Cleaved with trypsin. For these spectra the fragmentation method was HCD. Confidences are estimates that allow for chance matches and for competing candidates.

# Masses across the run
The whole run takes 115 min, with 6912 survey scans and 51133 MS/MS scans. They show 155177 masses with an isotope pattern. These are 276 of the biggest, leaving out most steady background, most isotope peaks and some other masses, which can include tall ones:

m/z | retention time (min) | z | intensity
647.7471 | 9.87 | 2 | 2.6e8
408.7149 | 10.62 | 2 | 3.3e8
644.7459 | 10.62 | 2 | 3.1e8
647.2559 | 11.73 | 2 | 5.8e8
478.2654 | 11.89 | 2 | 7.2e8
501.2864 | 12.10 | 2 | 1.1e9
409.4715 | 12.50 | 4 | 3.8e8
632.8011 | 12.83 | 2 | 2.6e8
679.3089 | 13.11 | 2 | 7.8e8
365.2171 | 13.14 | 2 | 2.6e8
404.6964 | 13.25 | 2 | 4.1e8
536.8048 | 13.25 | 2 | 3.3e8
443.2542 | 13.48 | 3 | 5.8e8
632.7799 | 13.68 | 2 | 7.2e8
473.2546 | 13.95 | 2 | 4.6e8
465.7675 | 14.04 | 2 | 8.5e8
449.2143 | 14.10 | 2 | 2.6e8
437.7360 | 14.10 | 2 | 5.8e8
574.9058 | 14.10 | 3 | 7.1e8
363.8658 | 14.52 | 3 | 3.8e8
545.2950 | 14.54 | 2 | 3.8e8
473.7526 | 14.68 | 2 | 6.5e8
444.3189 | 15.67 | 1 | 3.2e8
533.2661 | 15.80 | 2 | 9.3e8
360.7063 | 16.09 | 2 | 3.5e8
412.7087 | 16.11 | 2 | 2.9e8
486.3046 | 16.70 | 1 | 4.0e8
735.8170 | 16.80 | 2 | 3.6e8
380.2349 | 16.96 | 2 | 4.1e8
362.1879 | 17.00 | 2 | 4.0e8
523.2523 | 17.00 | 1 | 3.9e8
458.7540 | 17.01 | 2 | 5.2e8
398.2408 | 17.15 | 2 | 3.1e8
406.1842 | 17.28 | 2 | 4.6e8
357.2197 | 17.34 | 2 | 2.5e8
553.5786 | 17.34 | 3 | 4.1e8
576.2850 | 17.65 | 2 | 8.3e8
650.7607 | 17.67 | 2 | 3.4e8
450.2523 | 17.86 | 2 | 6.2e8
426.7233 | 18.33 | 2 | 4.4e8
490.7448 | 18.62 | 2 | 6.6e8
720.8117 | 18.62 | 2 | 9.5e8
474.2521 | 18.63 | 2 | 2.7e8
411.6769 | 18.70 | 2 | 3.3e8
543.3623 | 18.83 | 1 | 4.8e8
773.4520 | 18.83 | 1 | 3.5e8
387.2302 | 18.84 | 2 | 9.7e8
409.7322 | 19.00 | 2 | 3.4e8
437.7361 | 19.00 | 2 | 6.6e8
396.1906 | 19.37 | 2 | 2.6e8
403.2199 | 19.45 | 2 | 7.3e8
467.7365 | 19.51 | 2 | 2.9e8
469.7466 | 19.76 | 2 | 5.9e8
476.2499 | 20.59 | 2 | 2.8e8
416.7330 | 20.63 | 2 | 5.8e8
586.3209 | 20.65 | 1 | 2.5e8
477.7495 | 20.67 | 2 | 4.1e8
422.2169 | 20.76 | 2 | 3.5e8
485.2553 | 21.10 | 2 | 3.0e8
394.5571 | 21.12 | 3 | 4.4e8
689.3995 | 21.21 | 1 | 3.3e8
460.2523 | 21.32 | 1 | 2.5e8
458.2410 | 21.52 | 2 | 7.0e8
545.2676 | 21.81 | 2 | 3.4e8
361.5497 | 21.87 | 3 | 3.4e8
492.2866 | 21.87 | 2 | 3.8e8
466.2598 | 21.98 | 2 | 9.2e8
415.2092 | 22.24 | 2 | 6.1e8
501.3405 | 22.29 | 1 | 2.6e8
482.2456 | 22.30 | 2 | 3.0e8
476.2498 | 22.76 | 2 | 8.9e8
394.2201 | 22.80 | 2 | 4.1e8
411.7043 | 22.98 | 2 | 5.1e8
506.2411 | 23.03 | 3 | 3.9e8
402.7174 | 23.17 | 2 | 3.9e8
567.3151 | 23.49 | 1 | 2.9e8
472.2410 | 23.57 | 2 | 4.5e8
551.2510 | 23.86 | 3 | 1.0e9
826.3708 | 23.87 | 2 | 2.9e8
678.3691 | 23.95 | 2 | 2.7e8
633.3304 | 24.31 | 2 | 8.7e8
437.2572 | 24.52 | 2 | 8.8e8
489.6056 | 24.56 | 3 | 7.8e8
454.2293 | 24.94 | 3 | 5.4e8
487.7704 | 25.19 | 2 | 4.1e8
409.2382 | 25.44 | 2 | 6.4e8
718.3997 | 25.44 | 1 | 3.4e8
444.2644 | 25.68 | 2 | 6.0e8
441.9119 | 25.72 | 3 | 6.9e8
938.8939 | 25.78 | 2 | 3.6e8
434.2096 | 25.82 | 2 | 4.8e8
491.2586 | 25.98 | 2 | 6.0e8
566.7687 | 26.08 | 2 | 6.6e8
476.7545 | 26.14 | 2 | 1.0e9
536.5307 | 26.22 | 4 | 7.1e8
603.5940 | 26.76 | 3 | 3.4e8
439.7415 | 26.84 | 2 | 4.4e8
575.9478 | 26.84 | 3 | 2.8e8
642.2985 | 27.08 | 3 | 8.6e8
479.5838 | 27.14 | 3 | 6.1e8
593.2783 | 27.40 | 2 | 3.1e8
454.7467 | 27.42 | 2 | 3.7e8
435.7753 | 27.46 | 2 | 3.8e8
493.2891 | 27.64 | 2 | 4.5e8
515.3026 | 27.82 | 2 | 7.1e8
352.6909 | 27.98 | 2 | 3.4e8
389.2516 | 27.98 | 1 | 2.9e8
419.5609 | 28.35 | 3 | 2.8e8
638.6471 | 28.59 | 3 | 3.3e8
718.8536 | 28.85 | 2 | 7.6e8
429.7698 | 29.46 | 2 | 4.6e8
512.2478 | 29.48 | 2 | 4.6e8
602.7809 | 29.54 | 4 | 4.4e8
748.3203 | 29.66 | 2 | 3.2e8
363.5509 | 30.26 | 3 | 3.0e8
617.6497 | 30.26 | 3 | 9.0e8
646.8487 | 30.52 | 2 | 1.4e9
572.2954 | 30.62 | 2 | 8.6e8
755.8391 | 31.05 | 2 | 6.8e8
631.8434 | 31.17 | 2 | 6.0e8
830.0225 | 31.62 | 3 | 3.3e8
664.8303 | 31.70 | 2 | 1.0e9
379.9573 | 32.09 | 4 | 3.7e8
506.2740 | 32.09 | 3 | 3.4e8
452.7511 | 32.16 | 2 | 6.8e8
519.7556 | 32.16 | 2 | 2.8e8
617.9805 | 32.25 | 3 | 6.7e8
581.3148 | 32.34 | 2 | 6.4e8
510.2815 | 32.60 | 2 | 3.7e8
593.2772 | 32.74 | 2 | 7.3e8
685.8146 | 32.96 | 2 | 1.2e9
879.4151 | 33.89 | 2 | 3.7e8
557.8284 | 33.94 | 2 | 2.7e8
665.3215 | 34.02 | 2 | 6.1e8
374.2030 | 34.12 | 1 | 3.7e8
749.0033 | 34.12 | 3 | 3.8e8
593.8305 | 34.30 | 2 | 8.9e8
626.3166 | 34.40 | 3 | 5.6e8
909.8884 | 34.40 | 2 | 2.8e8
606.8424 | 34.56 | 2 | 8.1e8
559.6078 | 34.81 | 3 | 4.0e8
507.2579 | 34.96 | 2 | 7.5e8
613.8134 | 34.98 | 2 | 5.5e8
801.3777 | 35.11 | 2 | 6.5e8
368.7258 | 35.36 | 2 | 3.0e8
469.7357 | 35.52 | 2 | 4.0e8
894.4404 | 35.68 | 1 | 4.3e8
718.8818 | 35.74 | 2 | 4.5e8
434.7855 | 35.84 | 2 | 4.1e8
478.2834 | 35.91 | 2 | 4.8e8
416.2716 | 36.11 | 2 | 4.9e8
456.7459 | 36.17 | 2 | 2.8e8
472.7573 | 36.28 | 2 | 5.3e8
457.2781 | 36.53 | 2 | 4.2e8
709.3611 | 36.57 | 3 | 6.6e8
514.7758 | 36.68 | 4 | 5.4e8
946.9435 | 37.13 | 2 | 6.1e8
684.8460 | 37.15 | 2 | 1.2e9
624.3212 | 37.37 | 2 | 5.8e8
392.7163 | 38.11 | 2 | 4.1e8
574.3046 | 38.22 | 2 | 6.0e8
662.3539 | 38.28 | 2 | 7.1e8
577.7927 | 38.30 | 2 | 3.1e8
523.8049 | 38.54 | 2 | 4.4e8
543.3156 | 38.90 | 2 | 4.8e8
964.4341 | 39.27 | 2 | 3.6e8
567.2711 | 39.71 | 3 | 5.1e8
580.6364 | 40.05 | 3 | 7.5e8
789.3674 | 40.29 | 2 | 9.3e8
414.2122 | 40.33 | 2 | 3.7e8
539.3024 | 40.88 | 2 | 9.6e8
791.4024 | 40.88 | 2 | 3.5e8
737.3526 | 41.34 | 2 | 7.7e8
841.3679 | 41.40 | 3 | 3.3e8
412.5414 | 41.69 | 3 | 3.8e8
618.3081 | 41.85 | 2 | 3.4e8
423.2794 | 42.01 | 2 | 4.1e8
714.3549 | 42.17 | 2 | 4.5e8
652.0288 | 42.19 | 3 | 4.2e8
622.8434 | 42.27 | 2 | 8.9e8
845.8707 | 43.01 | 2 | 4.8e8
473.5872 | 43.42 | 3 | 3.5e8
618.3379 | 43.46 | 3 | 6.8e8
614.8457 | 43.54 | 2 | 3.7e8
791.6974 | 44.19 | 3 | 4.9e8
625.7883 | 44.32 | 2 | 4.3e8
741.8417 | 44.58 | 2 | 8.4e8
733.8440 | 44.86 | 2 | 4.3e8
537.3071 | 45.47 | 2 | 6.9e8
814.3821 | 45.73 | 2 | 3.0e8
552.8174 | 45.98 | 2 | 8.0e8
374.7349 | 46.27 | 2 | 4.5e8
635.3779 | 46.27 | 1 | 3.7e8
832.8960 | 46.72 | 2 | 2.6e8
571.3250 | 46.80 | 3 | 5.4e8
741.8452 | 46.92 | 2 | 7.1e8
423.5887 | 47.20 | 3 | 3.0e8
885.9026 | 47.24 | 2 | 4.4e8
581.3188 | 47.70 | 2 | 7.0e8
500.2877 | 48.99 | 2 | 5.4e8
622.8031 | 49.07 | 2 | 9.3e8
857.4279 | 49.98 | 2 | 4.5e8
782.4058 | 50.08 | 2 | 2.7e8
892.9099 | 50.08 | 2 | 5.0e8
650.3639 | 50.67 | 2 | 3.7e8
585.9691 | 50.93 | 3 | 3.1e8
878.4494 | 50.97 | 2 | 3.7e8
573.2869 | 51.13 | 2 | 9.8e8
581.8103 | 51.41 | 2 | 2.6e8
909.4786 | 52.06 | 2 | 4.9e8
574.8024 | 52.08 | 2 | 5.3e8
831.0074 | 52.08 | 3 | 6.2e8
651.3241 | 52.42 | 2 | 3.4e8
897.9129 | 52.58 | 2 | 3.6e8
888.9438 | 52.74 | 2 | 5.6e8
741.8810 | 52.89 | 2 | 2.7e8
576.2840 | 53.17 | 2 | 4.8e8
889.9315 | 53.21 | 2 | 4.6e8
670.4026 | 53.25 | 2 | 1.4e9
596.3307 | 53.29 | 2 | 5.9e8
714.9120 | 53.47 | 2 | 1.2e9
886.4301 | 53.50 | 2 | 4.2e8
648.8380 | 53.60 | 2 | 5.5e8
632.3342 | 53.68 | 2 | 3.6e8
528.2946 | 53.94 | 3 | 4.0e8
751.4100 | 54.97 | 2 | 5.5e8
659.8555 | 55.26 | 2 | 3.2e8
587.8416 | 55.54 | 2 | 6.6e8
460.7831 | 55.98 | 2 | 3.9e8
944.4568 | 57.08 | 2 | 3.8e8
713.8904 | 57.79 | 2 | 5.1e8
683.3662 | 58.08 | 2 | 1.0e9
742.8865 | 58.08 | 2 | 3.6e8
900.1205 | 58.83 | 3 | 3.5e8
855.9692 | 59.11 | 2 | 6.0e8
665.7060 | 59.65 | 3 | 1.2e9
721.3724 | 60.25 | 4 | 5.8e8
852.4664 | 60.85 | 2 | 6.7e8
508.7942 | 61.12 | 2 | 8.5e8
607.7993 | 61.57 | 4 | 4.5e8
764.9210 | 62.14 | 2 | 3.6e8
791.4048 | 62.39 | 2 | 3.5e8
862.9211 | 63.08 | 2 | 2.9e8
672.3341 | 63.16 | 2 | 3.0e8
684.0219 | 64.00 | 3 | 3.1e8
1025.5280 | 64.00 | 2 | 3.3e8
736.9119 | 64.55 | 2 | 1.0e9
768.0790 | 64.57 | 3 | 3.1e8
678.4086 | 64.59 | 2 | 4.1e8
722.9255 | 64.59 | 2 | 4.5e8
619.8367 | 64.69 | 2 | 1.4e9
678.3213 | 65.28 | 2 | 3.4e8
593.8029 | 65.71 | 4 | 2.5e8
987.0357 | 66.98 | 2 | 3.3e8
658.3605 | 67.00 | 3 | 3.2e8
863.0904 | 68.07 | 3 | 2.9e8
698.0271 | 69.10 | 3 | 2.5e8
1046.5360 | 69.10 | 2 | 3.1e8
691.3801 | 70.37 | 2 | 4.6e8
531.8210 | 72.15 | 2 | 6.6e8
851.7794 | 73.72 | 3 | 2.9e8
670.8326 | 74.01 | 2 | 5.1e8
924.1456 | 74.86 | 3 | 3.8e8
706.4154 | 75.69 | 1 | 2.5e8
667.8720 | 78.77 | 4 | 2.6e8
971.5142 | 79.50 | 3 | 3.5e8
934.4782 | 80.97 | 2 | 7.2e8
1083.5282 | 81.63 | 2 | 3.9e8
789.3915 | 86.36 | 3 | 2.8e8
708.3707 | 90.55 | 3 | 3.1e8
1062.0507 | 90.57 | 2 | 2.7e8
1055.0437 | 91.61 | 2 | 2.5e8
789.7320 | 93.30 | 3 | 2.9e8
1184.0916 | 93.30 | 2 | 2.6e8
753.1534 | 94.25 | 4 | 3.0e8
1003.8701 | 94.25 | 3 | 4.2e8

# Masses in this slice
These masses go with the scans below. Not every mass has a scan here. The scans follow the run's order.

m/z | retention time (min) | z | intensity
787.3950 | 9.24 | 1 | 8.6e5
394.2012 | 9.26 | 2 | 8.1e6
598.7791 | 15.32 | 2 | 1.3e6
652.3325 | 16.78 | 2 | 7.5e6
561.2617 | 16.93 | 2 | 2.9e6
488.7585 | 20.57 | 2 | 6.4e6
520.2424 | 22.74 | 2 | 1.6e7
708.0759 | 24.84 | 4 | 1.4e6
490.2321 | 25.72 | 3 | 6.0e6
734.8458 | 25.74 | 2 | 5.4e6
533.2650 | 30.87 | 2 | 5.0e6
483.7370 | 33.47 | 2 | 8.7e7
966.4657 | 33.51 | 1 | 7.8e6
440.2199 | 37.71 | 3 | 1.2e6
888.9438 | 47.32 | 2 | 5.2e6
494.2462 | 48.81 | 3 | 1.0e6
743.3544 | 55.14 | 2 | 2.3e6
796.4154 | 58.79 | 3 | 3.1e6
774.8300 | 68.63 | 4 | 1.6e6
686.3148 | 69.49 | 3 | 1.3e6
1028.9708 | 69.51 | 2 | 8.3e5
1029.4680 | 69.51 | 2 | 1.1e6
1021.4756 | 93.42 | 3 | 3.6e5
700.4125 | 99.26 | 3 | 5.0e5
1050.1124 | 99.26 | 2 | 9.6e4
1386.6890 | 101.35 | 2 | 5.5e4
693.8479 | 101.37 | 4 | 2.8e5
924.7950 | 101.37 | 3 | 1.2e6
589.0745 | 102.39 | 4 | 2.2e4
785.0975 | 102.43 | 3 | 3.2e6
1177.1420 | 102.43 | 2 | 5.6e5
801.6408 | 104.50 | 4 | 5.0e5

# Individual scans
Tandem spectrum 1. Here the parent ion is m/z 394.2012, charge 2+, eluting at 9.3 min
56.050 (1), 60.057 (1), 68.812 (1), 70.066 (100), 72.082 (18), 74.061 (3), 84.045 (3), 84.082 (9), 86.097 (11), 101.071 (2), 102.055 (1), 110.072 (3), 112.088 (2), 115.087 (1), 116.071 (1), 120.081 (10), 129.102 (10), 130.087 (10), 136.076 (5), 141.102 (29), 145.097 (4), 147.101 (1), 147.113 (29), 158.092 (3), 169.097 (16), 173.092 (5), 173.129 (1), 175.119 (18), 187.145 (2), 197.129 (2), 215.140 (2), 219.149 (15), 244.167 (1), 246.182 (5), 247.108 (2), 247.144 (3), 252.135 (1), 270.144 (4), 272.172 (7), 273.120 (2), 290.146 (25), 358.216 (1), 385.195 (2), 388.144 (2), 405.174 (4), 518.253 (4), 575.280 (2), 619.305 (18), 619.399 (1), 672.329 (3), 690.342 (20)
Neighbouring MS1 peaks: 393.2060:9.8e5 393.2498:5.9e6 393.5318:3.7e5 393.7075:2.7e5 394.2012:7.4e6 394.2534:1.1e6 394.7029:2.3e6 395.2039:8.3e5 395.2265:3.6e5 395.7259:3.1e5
Peptide: PATIDDR (90%)
Fragment annotation: imm(P) 70.066, imm(T) 74.061, imm(L/I) 86.097, imm(R-NH3) 112.088, a2 141.102, internal-AT-CO 145.097, y1-NH3 158.092, b2 169.097, internal-AT 173.092, y1 175.119, internal-TI-CO 187.145, internal-TI-H2O 197.129, internal-TI 215.140, b3-H2O 252.135, b3 270.144, y2-NH3 273.120, y2 290.146, precursor-H2O(2+) 385.195, y3-NH3 388.144, y3 405.174, y4 518.253, y5 619.305, y6-H2O 672.329, y6 690.342

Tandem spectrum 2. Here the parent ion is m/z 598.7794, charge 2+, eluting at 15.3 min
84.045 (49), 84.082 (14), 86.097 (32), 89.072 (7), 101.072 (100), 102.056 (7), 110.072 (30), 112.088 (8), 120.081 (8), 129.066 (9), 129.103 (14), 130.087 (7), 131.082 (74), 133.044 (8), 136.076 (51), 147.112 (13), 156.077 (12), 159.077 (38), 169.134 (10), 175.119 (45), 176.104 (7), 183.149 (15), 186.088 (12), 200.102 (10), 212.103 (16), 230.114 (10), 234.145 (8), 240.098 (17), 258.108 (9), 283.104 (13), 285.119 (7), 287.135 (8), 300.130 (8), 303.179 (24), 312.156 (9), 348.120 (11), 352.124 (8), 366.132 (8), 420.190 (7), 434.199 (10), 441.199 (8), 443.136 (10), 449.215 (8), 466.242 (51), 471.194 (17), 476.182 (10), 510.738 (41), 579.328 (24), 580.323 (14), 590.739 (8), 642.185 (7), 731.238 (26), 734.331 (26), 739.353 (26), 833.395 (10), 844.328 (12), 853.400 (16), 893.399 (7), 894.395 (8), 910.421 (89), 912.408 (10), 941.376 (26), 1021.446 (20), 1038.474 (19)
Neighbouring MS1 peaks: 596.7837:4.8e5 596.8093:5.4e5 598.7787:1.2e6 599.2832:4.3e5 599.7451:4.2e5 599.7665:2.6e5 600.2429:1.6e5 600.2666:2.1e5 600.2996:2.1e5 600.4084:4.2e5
Peptide: SAQGNC[+57.0215]LYQR (99%)
Fragment annotation: imm(Q-NH3) 84.045, imm(L/I) 86.097, imm(Q) 101.072, imm(R-NH3) 112.088, a2 131.082, imm(C(cam)) 133.044, imm(Y) 136.076, b2 159.077, y1 175.119, internal-QG 186.088, internal-AQ 200.102, b3 287.135, internal-QGN 300.130, y2 303.179, y3-NH3 449.215, y3 466.242, y4 579.328, y5 739.353, y6 853.400, y7-NH3 893.399, y7-NH3 M+1 894.395, y7 910.421, y8-NH3 1021.446, y8 1038.474

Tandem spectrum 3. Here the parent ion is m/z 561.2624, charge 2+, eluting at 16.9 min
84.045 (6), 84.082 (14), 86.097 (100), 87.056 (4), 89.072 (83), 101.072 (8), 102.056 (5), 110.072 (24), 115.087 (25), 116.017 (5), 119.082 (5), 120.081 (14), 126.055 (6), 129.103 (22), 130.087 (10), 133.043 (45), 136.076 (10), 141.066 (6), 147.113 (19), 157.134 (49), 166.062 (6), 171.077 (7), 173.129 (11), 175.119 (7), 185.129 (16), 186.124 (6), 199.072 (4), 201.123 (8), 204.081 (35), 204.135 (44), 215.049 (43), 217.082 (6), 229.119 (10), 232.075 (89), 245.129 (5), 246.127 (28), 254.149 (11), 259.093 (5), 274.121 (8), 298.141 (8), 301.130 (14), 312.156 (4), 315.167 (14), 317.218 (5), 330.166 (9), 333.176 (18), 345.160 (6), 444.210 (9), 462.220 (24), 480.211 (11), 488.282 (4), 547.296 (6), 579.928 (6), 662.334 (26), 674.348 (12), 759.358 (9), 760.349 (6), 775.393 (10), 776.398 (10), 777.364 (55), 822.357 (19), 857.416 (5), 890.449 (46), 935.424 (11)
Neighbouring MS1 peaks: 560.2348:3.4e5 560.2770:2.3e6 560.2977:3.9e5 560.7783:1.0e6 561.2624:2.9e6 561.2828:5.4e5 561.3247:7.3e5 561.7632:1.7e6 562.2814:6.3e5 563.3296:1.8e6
Peptide: AC[+57.0215]IDTVEEGK (99%)
Fragment annotation: imm(E-H2O) 84.045, imm(K-NH3) 84.082, imm(L/I) 86.097, imm(E) 102.056, y1-H2O 129.103, y1-NH3 130.087, imm(C(cam)) 133.043, y1 147.113, internal-TV-CO 173.129, y2-H2O 186.124, internal-DT-H2O 199.072, internal-TV 201.123, a2 204.081, y2 204.135, internal-DT 217.082, internal-ID 229.119, b2 232.075, internal-C[+57.0215]I-CO 246.127, internal-EE 259.093, internal-C[+57.0215]I 274.121, internal-IDT-H2O 312.156, y3-H2O 315.167, internal-IDT 330.166, y3 333.176, b3 345.160, y4-H2O 444.210, y4 462.220, y6 662.334, y7-H2O 759.358, y7 777.364, y8 890.449
Further peaks fit a co-eluting peptide: ALC[+57.0215]TGENGIGK, charge 2, m/z 560.28; its peaks: b2 185.129, y3 317.218, y5 488.282, y7 674.348, y8 775.393, y9 935.424

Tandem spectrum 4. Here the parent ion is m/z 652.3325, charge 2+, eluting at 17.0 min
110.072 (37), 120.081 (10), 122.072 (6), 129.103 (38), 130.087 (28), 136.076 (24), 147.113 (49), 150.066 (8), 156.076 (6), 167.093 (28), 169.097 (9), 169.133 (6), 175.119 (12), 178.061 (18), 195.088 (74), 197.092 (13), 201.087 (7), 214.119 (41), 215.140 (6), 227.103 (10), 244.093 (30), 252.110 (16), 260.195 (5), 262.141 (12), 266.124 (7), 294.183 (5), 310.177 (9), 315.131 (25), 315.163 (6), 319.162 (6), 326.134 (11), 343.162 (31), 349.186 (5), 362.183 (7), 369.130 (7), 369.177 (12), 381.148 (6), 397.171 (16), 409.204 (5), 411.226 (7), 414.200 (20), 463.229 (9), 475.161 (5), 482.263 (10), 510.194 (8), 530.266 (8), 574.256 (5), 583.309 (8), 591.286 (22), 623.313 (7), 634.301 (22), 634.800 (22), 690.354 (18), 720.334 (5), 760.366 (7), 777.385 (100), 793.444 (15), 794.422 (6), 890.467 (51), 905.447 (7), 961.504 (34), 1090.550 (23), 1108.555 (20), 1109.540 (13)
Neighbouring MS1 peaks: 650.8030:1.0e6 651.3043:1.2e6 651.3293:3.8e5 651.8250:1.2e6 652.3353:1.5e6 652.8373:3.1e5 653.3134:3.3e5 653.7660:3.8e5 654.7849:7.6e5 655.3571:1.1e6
Peptide: VNEAISVQNSSR (99%)
Fragment annotation: y1 175.119, b2-NH3 197.092, b2 214.119, internal-NEA 315.131, a3 315.163, b3-NH3 326.134, b3 343.162, y3 349.186, b4-NH3 397.171, b4 414.200, y4 463.229, y5-NH3 574.256, y5 591.286, y6 690.354, y7-NH3 760.366, y7 777.385, y8 890.467, y9 961.504, y10 1090.550

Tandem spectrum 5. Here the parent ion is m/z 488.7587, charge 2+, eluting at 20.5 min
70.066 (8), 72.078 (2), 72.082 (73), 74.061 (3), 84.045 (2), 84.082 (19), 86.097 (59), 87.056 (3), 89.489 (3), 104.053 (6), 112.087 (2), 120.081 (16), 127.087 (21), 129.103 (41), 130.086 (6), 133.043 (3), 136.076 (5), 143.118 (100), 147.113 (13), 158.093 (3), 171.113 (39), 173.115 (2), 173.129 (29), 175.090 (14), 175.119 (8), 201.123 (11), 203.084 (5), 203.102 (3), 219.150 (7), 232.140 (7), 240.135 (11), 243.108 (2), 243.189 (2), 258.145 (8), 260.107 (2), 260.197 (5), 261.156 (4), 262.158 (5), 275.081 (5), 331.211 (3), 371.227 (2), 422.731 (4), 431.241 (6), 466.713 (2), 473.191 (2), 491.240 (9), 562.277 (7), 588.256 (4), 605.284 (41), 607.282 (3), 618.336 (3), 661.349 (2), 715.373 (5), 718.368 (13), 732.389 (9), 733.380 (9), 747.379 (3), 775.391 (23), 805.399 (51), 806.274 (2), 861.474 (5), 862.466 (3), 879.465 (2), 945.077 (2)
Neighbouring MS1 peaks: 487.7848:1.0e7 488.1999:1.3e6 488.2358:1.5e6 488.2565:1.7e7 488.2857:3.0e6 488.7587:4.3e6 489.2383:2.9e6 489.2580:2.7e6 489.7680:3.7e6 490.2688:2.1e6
Peptide: AVSINC[+57.0215]VGR with an M+1 precursor (99%)
Fragment annotation: imm(V) 72.082, imm(L/I) 86.097, imm(N) 87.056, imm(R-NH3) 112.087, imm(C(cam)) 133.043, a2 143.118, y1-NH3 158.093, b2 171.113, internal-SI-CO 173.129, y1 175.119, internal-SI 201.123, y2 232.140, b3-H2O 240.135, b3 258.145, internal-C[+57.0215]V 260.107, internal-NC[+57.0215] 275.081, y3 331.211, b4 371.227, y4 491.240, y5-NH3 588.256, y5 605.284, y6 718.368, y7 805.399

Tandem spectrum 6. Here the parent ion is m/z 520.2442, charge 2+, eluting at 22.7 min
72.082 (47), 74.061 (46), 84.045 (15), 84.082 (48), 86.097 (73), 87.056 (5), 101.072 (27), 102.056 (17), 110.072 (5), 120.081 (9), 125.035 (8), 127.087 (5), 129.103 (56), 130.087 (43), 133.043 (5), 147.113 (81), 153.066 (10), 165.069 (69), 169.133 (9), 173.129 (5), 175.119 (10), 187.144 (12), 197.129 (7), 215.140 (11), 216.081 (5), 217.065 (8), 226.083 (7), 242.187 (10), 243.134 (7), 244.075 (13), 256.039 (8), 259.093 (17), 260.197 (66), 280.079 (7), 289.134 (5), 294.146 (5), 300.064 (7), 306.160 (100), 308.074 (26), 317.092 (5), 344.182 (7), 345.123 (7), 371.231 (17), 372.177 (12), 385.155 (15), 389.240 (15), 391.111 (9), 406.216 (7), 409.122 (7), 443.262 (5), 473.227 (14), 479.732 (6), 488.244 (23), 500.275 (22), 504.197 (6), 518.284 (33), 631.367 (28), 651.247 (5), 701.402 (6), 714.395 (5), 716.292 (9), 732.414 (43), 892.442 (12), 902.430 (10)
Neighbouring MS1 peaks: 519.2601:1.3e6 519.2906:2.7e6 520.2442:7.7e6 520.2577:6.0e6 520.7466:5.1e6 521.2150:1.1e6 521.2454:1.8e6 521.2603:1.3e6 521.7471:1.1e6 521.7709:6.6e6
Peptide: M[+15.9949]C[+57.0215]TIEELK (99%)
Fragment annotation: imm(T) 74.061, imm(E-H2O) 84.045, imm(K-NH3) 84.082, imm(L/I) 86.097, imm(E) 102.056, y1-H2O 129.103, y1-NH3 130.087, imm(C(cam)) 133.043, y1 147.113, internal-TI-CO 187.144, internal-TI-H2O 197.129, internal-TI 215.140, y2-H2O 242.187, internal-IE 243.134, b2-CH4SO 244.075, internal-EE 259.093, y2 260.197, a2 280.079, b2 308.074, internal-TIE 344.182, b3-CH4SO 345.123, y3-H2O 371.231, internal-IEE 372.177, y3 389.240, b3-H2O 391.111, b3 409.122, internal-TIEE 473.227, precursor-CH4SO(2+) 488.244, y4-H2O 500.275, b4-H2O 504.197, y4 518.284, y5 631.367, b5 651.247, b6-CH4SO 716.292, y6 732.414, y7 892.442

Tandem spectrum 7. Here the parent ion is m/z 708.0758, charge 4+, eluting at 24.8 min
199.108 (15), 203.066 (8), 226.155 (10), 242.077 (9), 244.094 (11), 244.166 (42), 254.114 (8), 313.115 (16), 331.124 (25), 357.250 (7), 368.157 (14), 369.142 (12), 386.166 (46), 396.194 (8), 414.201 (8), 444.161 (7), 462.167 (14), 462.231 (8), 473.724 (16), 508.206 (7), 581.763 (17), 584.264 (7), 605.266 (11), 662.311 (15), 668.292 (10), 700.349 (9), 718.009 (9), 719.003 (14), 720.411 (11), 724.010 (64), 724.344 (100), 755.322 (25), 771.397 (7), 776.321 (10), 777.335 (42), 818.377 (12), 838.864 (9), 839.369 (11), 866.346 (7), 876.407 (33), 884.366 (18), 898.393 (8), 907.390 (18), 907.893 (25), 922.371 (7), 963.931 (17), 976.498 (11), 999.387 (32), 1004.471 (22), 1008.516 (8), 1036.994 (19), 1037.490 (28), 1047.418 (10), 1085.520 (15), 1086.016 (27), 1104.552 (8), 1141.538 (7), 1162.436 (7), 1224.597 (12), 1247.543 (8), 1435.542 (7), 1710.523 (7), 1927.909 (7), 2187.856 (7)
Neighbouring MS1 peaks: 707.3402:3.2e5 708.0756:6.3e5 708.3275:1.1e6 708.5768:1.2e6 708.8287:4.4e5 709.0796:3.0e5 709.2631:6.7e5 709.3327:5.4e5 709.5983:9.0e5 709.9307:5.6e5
Peptide: AGSDMPTPPNSTSPHQSESNSPEHLPK (90%)
Fragment annotation: y2-H2O 226.155, y2 244.166, b4-H2O 313.115, b4 331.124, y3 357.250, internal-SNSP 386.166, b5-H2O 444.161, b5 462.167, y6 720.411, y20(3+) 724.010, y20(3+) M+1 724.344, y9 1008.516, y19(2+) 1036.994, y19(2+) M+1 1037.490, y20(2+) 1085.520, y20(2+) M+1 1086.016, y11 1224.597

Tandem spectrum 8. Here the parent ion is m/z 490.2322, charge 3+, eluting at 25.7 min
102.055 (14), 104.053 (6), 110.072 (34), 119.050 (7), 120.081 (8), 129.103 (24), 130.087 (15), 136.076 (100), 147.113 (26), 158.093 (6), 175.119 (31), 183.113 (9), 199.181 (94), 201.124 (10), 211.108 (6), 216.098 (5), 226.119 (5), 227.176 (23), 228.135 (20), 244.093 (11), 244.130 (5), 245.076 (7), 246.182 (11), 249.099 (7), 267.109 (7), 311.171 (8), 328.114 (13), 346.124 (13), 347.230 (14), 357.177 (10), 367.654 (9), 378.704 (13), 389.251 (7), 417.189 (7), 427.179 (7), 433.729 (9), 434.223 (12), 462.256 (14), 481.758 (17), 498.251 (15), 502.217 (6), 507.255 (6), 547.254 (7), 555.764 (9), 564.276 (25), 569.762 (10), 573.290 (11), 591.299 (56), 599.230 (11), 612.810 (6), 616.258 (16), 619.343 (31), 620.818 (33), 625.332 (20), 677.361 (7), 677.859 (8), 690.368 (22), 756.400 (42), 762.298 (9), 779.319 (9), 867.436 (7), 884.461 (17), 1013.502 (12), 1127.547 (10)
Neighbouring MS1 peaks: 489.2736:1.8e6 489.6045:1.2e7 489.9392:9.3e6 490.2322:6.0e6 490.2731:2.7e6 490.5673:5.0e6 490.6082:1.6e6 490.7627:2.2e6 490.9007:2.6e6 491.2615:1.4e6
Peptide: DKEENYVEDTVK (99%)
Fragment annotation: imm(E) 102.055, y1-H2O 129.103, y1-NH3 130.087, imm(Y) 136.076, y1 147.113, b2-H2O 226.119, b2 244.130, y2 246.182, internal-EDT-H2O 328.114, internal-EDT 346.124, y3 347.230, y4 462.256, b4 502.217, y5-H2O 573.290, y5 591.299, b5-NH3 599.230, b5 616.258, y6 690.368, b6-NH3 762.298, b6 779.319
Further peaks fit a co-eluting peptide: IILNEQHETTIR, charge 3, m/z 489.60; its peaks: y1 175.119, b2 227.176, y3 389.251, y5 619.343, y6 756.400, y7 884.461, y8 1013.502, y9 1127.547

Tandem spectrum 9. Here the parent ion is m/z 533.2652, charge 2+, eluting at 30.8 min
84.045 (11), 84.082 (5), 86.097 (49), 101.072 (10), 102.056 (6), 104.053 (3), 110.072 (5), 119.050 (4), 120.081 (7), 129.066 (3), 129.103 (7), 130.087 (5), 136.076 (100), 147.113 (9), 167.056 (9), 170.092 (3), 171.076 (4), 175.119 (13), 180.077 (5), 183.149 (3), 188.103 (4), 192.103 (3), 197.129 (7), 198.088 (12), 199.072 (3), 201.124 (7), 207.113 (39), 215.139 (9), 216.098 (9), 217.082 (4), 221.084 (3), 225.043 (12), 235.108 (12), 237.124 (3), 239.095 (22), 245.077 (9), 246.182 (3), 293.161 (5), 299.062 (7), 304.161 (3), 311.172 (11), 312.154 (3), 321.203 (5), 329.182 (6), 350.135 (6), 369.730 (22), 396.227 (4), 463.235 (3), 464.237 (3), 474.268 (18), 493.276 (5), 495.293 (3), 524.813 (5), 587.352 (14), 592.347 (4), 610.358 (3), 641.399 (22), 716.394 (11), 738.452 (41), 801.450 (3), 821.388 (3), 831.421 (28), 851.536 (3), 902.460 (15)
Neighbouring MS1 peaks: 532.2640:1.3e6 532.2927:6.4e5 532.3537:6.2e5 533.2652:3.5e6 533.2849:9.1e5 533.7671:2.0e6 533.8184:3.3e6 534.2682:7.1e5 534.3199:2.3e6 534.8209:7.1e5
Peptide: YADELGIER (99%)
Fragment annotation: imm(E-H2O) 84.045, imm(L/I) 86.097, imm(E) 102.056, imm(Y) 136.076, y1 175.119, a2 207.113, internal-DE-CO 217.082, b2 235.108, internal-DE 245.077, y2 304.161, b3 350.135, y4 474.268, y5 587.352, y6 716.394, y7 831.421, y8 902.460
Further peaks fit a co-eluting peptide: QSLPPGIQVK, charge 2, m/z 533.82; its peaks: y1 147.113, b2 216.098, y2 246.182, b3 329.182, y6 641.399, y7 738.452, y8 851.536

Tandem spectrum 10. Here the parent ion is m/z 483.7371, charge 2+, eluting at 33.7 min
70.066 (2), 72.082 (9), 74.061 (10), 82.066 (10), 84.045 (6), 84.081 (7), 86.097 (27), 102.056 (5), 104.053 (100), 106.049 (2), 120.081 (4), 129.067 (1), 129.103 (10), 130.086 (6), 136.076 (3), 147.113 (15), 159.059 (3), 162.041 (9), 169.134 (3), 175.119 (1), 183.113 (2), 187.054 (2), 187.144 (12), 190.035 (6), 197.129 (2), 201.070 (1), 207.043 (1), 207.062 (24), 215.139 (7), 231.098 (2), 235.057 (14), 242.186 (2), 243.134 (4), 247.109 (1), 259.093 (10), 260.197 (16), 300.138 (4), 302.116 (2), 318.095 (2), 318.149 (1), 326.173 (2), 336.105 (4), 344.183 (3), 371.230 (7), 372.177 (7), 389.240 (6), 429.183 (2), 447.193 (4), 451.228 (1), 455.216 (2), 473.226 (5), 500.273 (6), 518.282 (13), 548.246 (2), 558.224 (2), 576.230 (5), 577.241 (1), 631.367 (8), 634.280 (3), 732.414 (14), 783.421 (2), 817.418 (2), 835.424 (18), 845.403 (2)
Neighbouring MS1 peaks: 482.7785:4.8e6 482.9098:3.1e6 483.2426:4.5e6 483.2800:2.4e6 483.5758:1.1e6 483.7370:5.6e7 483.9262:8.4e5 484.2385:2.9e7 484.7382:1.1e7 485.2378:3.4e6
Against scan 6, this peptide measures about 73.01 Da lighter. Shared peaks include that scan's y1, y2, y3, y4, y5 and y6. Moved by the same mass: scan 6's b2 to 235.057, b3 to 336.105.
Peptide: MCTIEELK (99%)
Fragment annotation: imm(T) 74.061, imm(E-H2O) 84.045, imm(K-NH3) 84.081, imm(L/I) 86.097, imm(E) 102.056, imm(M) 104.053, y1-H2O 129.103, y1-NH3 130.086, y1 147.113, internal-TI-CO 187.144, internal-TI-H2O 197.129, a2 207.062, internal-TI 215.139, internal-EE-CO 231.098, b2 235.057, y2-H2O 242.186, internal-IE 243.134, internal-EE 259.093, y2 260.197, internal-CTI-H2O 300.138, b3-H2O 318.095, internal-CTI 318.149, internal-TIE-H2O 326.173, b3 336.105, internal-TIE 344.183, y3-H2O 371.230, internal-IEE 372.177, y3 389.240, internal-CTIE 447.193, internal-TIEE 473.226, y4-H2O 500.273, y4 518.282, y5 631.367, y6 732.414, y7-H2O 817.418, y7 835.424

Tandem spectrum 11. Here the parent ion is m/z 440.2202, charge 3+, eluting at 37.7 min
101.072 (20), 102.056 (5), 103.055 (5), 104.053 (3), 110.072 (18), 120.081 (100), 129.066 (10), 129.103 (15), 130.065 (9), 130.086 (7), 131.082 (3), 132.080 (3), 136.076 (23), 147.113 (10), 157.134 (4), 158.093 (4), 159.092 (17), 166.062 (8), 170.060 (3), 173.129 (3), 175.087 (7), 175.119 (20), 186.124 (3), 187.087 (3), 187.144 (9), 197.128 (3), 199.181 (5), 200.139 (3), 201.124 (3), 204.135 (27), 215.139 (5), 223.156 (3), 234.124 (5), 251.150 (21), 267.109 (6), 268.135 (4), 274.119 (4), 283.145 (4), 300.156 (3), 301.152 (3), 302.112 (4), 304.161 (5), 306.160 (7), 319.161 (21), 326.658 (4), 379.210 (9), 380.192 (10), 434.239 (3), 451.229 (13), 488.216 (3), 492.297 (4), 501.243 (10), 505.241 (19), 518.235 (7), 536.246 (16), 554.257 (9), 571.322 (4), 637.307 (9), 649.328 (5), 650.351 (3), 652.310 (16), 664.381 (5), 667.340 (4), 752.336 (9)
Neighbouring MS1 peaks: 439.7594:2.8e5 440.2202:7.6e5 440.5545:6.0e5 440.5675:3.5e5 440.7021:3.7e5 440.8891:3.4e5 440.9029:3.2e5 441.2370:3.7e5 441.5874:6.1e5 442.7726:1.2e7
Peptide: IHESSIFWDGK (99%)
Fragment annotation: imm(E) 102.056, imm(H) 110.072, imm(F) 120.081, y1-H2O 129.103, y1-NH3 130.086, y1 147.113, imm(W) 159.092, internal-SI-CO 173.129, y2-H2O 186.124, internal-SI 201.124, y2 204.135, a2 223.156, b2 251.150, internal-HE 267.109, internal-WD-CO 274.119, y3-H2O 301.152, internal-WD 302.112, y3 319.161, y5(2+) 326.658, b3 380.192, y4-NH3 488.216, y4 505.241, b5-H2O 536.246, b5 554.257, b6-H2O 649.328, y5 652.310, b6 667.340

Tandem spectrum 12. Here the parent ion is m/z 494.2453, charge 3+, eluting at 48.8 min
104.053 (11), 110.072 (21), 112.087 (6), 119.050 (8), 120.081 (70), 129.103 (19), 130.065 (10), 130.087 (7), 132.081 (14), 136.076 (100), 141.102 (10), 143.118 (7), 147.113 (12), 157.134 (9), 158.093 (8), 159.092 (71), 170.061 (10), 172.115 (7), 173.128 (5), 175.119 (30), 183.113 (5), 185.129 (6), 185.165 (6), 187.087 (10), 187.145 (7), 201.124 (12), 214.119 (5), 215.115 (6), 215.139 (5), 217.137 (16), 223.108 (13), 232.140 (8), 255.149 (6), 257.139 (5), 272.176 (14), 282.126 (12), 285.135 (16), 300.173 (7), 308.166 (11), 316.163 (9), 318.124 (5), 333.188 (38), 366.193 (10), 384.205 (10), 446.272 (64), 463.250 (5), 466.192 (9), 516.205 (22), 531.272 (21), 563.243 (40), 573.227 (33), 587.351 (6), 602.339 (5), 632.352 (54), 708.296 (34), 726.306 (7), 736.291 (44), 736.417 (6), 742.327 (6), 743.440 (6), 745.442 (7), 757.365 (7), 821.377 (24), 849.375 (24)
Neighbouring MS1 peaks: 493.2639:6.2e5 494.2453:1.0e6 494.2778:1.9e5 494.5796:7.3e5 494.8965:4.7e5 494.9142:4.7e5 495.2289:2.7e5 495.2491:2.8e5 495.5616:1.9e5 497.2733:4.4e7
Peptide: RDEDGYLWITGR (99%)
Fragment annotation: imm(R-NH3) 112.087, imm(Y) 136.076, y1-NH3 158.093, imm(W) 159.092, y1 175.119, internal-IT-CO 187.145, y2-NH3 215.115, internal-IT 215.139, y2 232.140, internal-LW-CO 272.176, internal-LW 300.173, y5-NH3(2+) 308.166, y3-NH3 316.163, y3 333.188, y4 446.272, b4 516.205, b5 573.227, y5 632.352, a6 708.296, b6 736.291, y6 745.442, a7 821.377, b7 849.375

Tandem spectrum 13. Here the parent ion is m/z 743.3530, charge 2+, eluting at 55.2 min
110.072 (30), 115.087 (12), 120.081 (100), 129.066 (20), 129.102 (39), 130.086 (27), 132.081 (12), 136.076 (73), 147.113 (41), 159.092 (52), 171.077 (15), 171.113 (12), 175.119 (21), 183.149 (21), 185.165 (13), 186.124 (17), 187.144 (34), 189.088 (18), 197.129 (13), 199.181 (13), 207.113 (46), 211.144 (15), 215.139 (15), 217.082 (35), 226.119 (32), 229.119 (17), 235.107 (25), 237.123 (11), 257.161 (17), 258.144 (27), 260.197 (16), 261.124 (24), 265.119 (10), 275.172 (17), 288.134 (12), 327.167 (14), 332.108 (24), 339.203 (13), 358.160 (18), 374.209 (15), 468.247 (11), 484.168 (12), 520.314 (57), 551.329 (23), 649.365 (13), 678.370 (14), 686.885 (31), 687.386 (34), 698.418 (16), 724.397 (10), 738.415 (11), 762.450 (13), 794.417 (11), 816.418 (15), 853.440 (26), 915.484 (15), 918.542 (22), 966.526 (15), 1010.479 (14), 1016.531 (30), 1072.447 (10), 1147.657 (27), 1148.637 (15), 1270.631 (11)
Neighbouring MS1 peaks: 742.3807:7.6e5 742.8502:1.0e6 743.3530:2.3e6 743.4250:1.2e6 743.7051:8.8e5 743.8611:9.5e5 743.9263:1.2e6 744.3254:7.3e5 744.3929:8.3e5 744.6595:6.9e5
Peptide: TDDSTIDAFPYIK (90%)
Fragment annotation: imm(F) 120.081, y1-H2O 129.102, y1-NH3 130.086, imm(Y) 136.076, y1 147.113, a2 189.088, b2 217.082, y2 260.197, b3 332.108, internal-PYI 374.209, y4 520.314, y6 738.415, y7 853.440, y8 966.526

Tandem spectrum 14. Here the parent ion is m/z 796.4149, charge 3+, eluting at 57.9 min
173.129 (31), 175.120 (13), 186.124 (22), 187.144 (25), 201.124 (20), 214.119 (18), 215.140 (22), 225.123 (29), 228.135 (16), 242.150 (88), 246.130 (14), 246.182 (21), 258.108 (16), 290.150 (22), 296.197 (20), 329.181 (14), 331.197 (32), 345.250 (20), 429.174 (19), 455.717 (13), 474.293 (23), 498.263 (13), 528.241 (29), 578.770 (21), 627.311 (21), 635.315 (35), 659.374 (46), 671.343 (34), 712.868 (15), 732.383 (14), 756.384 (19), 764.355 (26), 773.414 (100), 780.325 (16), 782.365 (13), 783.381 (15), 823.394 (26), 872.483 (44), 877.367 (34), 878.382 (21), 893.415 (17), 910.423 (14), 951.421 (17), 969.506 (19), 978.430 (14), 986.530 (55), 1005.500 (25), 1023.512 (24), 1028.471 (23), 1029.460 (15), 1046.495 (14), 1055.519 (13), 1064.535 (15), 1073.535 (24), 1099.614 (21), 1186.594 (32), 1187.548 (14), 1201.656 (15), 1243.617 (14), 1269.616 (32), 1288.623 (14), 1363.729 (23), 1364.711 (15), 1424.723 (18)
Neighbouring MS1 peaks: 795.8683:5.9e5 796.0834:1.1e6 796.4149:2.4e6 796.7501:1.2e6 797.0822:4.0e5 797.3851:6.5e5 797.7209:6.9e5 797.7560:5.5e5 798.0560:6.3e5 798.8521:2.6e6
Peptide: not identified
Part of the spectrum fits: LQESEVHSIYTLNVNGQEVVK, charge 3, m/z 796.08; its peaks: b2 242.150, y2 246.182, y3 345.250, y4 474.293, y6 659.374, y7 773.414, b7 823.394, y8 872.483, b8 910.423, y9 986.530, b9 1023.512, y10 1099.614, y12 1363.729

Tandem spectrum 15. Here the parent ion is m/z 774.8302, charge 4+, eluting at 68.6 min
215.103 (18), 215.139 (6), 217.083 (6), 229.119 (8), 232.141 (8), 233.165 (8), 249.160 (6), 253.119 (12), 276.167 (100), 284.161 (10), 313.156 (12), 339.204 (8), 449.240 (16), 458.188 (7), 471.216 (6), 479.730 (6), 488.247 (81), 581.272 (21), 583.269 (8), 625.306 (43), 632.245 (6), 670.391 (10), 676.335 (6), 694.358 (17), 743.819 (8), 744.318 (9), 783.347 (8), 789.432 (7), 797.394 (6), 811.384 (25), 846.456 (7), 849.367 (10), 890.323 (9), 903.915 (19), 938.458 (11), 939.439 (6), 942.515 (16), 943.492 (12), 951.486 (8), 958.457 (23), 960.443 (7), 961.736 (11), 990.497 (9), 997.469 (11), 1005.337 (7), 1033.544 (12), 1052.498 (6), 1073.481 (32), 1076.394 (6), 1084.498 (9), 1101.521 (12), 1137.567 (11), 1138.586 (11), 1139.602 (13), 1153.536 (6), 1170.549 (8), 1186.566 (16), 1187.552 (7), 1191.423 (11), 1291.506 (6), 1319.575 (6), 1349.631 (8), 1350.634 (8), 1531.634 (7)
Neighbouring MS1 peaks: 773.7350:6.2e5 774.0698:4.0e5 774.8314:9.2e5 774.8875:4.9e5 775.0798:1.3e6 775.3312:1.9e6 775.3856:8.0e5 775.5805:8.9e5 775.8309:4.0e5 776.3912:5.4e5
Peptide: VDGSDFEGHC[+57.0215]WPGSSEYLDFWHPDTR (90%)
Fragment annotation: b2 215.103, internal-SE 217.083, internal-LD 229.119, y2 276.167, y5(2+) 313.156, internal-PGSSE 458.188, y4-NH3 471.216, y7(2+) 479.730, y4 488.247, y5 625.306, y6 811.384, y15(2+) 903.915, y7 958.457, y8 1073.481, y9 1186.566, y10 1349.631, y10 M+1 1350.634

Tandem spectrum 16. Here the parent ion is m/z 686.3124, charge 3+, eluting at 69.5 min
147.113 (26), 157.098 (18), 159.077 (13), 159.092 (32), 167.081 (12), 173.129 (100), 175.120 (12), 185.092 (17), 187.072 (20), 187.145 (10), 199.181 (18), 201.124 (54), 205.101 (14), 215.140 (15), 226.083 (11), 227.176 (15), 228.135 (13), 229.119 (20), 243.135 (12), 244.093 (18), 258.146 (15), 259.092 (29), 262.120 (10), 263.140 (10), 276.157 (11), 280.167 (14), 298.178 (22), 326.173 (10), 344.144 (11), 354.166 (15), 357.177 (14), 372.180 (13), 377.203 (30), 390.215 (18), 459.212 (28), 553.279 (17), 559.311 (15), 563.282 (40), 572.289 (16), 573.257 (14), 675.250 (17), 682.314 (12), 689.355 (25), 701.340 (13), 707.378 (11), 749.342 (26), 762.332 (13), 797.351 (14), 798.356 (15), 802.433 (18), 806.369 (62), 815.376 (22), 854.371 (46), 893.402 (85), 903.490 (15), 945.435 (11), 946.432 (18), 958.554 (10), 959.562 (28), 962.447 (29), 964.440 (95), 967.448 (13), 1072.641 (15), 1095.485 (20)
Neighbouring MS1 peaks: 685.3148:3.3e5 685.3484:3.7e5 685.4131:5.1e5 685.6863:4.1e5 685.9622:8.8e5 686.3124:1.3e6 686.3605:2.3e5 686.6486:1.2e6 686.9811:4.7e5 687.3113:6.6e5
Peptide: TVEEIENFMASGGEWTEK (99%)
Fragment annotation: y1 147.113, internal-AS 159.077, imm(W) 159.092, a2 173.129, internal-GE 187.072, b2 201.124, internal-EI-CO 215.140, internal-EN-H2O 226.083, internal-VE 229.119, internal-EI 243.135, internal-EN 244.093, y2-H2O 258.146, internal-EE 259.092, internal-NF 262.120, y2 276.157, internal-EEI-H2O 354.166, internal-IEN 357.177, internal-EEI 372.180, y3 377.203, b4 459.212, y4 563.282, b5 572.289, b6 701.340, y6 749.342, b7-NH3 798.356, y7 806.369, b7 815.376, y8 893.402, b8-NH3 945.435, y9-H2O 946.432, b8 962.447, y9 964.440, y10 1095.485

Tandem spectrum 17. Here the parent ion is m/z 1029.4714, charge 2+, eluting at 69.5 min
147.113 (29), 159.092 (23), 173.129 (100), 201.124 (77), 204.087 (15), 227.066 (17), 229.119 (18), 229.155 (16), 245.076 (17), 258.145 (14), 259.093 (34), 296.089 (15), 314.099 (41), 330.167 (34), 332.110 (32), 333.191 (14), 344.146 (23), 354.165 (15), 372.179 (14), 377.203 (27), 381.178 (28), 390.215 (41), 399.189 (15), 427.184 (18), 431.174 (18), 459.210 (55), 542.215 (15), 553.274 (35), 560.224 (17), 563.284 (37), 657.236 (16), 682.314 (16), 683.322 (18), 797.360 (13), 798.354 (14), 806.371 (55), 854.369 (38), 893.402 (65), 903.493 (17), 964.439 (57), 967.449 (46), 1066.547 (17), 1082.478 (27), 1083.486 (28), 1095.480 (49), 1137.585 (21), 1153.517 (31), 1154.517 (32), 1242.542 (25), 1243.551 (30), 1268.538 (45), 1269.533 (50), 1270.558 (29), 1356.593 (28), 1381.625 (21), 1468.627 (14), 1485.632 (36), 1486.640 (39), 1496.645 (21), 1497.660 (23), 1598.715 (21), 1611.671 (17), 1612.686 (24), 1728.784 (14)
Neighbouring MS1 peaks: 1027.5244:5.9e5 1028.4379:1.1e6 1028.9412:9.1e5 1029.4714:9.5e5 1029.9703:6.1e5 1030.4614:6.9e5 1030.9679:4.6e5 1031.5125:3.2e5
Peptide: TVEEIENFMASGGEWTEK with an M+1 precursor (99%)
Fragment annotation: y1 147.113, imm(W) 159.092, a2 173.129, b2 201.124, internal-VE 229.119, y2-H2O 258.145, internal-EE 259.093, b3 330.167, internal-EEI-H2O 354.165, internal-EEI 372.179, y3 377.203, b4 459.210, y4 563.284, b6-H2O 683.322, b7-NH3 798.354, y7 806.371, y8 893.402, y9 964.439, y10 1095.480, y11 1242.542, y11 M+1 1243.551, y12 1356.593, y13 1485.632, y13 M+1 1486.640, y14 1598.715

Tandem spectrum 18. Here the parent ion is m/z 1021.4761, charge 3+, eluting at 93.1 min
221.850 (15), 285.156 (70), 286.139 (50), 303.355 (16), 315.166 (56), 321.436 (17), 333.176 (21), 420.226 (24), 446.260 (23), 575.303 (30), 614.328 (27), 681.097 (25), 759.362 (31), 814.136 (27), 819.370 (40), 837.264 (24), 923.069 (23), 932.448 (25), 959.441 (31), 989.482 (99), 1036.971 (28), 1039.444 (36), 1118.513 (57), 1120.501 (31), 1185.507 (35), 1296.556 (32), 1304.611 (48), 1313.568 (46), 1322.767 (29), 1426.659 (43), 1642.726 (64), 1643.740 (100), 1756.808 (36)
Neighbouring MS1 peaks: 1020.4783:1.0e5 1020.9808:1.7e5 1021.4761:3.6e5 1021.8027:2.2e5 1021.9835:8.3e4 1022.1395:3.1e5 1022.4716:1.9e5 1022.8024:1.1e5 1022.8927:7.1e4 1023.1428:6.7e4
Peptide: NSIFTNVAETANGEYFWEGLEDEIADK (90%)
Fragment annotation: internal-NVA 285.156, b3 315.166, y3 333.176, y4 446.260, y5 575.303, b7-NH3 759.362, y7 819.370, y8 932.448, b9-NH3 959.441, y9 989.482, y10 1118.513, y11 1304.611

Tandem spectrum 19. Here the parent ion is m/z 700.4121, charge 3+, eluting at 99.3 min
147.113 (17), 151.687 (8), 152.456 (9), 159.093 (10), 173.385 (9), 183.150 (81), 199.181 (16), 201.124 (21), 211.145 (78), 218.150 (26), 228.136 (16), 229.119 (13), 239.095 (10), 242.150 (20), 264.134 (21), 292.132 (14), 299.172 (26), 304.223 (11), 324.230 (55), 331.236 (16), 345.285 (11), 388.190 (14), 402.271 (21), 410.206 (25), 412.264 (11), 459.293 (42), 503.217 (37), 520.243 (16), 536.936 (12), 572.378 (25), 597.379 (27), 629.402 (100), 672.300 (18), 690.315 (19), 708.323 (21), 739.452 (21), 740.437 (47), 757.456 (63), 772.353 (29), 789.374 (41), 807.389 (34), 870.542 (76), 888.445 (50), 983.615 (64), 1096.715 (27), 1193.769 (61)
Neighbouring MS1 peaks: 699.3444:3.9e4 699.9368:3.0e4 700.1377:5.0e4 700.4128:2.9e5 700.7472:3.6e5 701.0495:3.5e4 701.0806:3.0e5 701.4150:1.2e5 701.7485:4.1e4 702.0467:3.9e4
Peptide: QYLDSTVVPILLQGLGALAK (99%)
Fragment annotation: y1 147.113, internal-PI-CO 183.150, y2-NH3 201.124, internal-PI 211.145, y2 218.150, internal-GLG 228.136, internal-LD 229.119, internal-LQ 242.150, a2 264.134, b2 292.132, internal-LQG 299.172, internal-PIL 324.230, y3 331.236, b3-NH3 388.190, y4 402.271, y5 459.293, b4-NH3 503.217, b4 520.243, y6 572.378, y12(2+) 597.379, y7 629.402, b6-H2O 690.315, b6 708.323, y8-NH3 740.437, y8 757.456, b7-H2O 789.374, b7 807.389, y9 870.542, b8-H2O 888.445, y10 983.615, y11 1096.715, y12 1193.769

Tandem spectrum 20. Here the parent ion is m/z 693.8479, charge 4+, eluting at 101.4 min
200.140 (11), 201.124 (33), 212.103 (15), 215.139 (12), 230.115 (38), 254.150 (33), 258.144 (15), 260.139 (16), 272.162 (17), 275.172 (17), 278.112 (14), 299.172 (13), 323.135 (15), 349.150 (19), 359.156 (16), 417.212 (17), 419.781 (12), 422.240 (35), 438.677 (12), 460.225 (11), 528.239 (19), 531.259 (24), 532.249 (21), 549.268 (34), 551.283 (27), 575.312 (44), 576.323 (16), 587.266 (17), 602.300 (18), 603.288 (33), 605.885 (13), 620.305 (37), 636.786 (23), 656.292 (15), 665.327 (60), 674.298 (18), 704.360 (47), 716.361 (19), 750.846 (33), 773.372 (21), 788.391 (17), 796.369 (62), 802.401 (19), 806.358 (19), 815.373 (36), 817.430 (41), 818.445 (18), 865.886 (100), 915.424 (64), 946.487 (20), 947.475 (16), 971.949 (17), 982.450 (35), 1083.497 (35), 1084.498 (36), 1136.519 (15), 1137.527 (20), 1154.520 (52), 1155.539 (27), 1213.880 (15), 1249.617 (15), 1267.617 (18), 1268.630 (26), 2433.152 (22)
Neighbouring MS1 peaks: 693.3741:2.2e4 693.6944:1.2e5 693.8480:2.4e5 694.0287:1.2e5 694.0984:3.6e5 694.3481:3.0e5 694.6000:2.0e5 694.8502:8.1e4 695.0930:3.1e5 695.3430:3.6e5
Peptide: ASLYNAISVEETQVLATWMNEFQK (99%)
Fragment annotation: b3-H2O 254.150, y2-NH3 258.144, b3 272.162, y2 275.172, internal-NAI 299.172, internal-YNA 349.150, internal-ETQ 359.156, b4-H2O 417.212, y3 422.240, b5-H2O 531.259, b5 549.268, y4 551.283, b6-H2O 602.300, b6 620.305, y5 665.327, b7-NH3 716.361, y6 796.369, y7 982.450, y8 1083.497, y8 M+1 1084.498, y9-H2O 1136.519, y9-H2O M+1 1137.527, y10-H2O 1249.617, y10 1267.617, y10 M+1 1268.630

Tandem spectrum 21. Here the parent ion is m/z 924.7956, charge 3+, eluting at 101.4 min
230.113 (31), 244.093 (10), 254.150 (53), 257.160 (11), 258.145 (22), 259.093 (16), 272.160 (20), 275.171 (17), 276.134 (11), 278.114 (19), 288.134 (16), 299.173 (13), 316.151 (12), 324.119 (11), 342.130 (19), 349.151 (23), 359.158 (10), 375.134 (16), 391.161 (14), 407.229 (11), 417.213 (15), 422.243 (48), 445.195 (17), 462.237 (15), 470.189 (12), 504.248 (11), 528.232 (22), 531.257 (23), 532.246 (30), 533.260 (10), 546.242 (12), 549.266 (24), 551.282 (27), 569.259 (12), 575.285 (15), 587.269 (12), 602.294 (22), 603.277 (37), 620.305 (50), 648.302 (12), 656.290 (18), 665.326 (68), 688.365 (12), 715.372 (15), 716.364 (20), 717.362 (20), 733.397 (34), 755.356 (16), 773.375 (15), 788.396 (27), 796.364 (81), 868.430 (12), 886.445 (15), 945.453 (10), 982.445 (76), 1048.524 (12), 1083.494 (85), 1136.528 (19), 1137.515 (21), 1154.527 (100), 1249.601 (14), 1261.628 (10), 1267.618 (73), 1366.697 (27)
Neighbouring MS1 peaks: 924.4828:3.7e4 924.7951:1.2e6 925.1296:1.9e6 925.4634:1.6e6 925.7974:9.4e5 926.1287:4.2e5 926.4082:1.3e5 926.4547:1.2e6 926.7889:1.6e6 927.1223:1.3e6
The same neutral mass as scan 20, at another charge and at about the same time. Recurring here: scan 20's y2, y3, y4, y5, y6, y7, y8 and y10.
Peptide: ASLYNAISVEETQVLATWMNEFQK (99%)
Fragment annotation: internal-TQ 230.113, internal-NE 244.093, b3-H2O 254.150, y2-H2O 257.160, y2-NH3 258.145, internal-EE 259.093, b3 272.160, y2 275.171, internal-FQ 276.134, internal-YN 278.114, internal-TW 288.134, internal-NAI 299.173, internal-SVE 316.151, internal-YNA 349.151, internal-ETQ 359.158, internal-MNE 375.134, internal-NEF 391.161, b4-H2O 417.213, y3 422.243, internal-SVEE 445.195, internal-LYNA 462.237, b5-H2O 531.257, b5-NH3 532.246, b5 549.266, y4 551.282, y9-NH3(2+) 569.259, b6-H2O 602.294, b6-NH3 603.277, b6 620.305, y5-NH3 648.302, y5 665.326, b7-H2O 715.372, b7-NH3 716.364, b7 733.397, y6 796.364, y7 982.445, b10 1048.524, y8 1083.494, y9-H2O 1136.528, y9-NH3 1137.515, y9 1154.527, y10-H2O 1249.601, y10 1267.618, y11 1366.697

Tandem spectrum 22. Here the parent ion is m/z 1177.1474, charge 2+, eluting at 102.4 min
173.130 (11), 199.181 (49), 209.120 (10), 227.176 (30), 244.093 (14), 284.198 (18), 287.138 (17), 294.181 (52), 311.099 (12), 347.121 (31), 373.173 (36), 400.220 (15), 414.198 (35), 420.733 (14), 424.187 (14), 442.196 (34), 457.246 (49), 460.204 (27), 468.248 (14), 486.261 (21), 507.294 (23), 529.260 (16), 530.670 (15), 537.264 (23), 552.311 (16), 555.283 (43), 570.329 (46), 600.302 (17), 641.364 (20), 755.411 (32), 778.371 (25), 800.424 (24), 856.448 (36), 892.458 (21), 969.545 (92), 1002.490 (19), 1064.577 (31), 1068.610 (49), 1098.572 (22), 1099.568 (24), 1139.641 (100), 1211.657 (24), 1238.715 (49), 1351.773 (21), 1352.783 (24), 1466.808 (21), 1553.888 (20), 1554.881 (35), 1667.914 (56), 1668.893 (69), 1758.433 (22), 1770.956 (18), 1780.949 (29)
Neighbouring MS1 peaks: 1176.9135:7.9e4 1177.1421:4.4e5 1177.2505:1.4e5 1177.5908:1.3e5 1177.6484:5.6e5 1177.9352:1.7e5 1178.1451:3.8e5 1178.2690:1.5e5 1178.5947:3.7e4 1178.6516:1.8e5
Peptide: IIGSDSINSDLVAVLTNALYFK (90%)
Fragment annotation: a2 199.181, b2 227.176, b3 284.198, internal-TNA 287.138, y2 294.181, internal-GSDS 347.121, internal-IGSD 373.173, internal-LTNA 400.220, y3 457.246, b5-H2O 468.248, b5 486.261, b6-H2O 555.283, y4 570.329, y5 641.364, y6 755.411, b8 800.424, y7 856.448, y8 969.545, b10 1002.490, y9 1068.610, y10 1139.641, y11 1238.715, y12 1351.773, y12 M+1 1352.783, y13 1466.808, y14 1553.888, y14 M+1 1554.881, y15 1667.914, y16 1780.949

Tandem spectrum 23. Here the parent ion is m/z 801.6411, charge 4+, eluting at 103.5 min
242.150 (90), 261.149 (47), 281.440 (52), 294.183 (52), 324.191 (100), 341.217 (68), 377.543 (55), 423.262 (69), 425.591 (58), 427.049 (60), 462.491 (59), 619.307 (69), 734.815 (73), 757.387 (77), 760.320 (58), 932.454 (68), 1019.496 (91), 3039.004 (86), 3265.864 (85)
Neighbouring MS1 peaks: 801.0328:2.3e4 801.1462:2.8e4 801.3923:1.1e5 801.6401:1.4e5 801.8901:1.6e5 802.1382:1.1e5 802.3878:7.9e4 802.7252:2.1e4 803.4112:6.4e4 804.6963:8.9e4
Peptide: unassigned

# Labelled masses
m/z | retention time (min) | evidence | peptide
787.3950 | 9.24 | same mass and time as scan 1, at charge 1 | PATIDDR
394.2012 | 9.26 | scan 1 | PATIDDR
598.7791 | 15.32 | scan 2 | SAQGNC[+57.0215]LYQR
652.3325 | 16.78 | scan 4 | VNEAISVQNSSR
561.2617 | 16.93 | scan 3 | AC[+57.0215]IDTVEEGK
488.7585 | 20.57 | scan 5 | AVSINC[+57.0215]VGR with an M+1 precursor
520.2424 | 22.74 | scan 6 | M[+15.9949]C[+57.0215]TIEELK
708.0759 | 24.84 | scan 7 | AGSDMPTPPNSTSPHQSESNSPEHLPK
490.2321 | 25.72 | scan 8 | DKEENYVEDTVK
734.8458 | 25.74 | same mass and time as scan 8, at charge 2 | DKEENYVEDTVK
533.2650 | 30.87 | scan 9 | YADELGIER
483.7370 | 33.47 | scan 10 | MCTIEELK
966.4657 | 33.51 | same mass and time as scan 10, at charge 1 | MCTIEELK
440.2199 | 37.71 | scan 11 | IHESSIFWDGK
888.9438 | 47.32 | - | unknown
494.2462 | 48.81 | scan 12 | RDEDGYLWITGR
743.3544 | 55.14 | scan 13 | TDDSTIDAFPYIK
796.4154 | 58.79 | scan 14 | unknown
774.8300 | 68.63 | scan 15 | VDGSDFEGHC[+57.0215]WPGSSEYLDFWHPDTR
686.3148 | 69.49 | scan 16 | TVEEIENFMASGGEWTEK
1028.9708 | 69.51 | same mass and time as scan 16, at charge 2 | TVEEIENFMASGGEWTEK
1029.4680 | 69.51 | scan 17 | TVEEIENFMASGGEWTEK with an M+1 precursor
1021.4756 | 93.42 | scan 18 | NSIFTNVAETANGEYFWEGLEDEIADK
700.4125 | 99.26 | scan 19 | QYLDSTVVPILLQGLGALAK
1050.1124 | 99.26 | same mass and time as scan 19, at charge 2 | QYLDSTVVPILLQGLGALAK
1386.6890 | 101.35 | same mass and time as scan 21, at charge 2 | ASLYNAISVEETQVLATWMNEFQK
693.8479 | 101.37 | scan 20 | ASLYNAISVEETQVLATWMNEFQK
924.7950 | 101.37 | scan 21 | ASLYNAISVEETQVLATWMNEFQK
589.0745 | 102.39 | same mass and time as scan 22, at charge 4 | IIGSDSINSDLVAVLTNALYFK
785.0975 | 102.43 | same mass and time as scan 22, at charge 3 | IIGSDSINSDLVAVLTNALYFK
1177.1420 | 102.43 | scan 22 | IIGSDSINSDLVAVLTNALYFK
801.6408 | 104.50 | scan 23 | unknown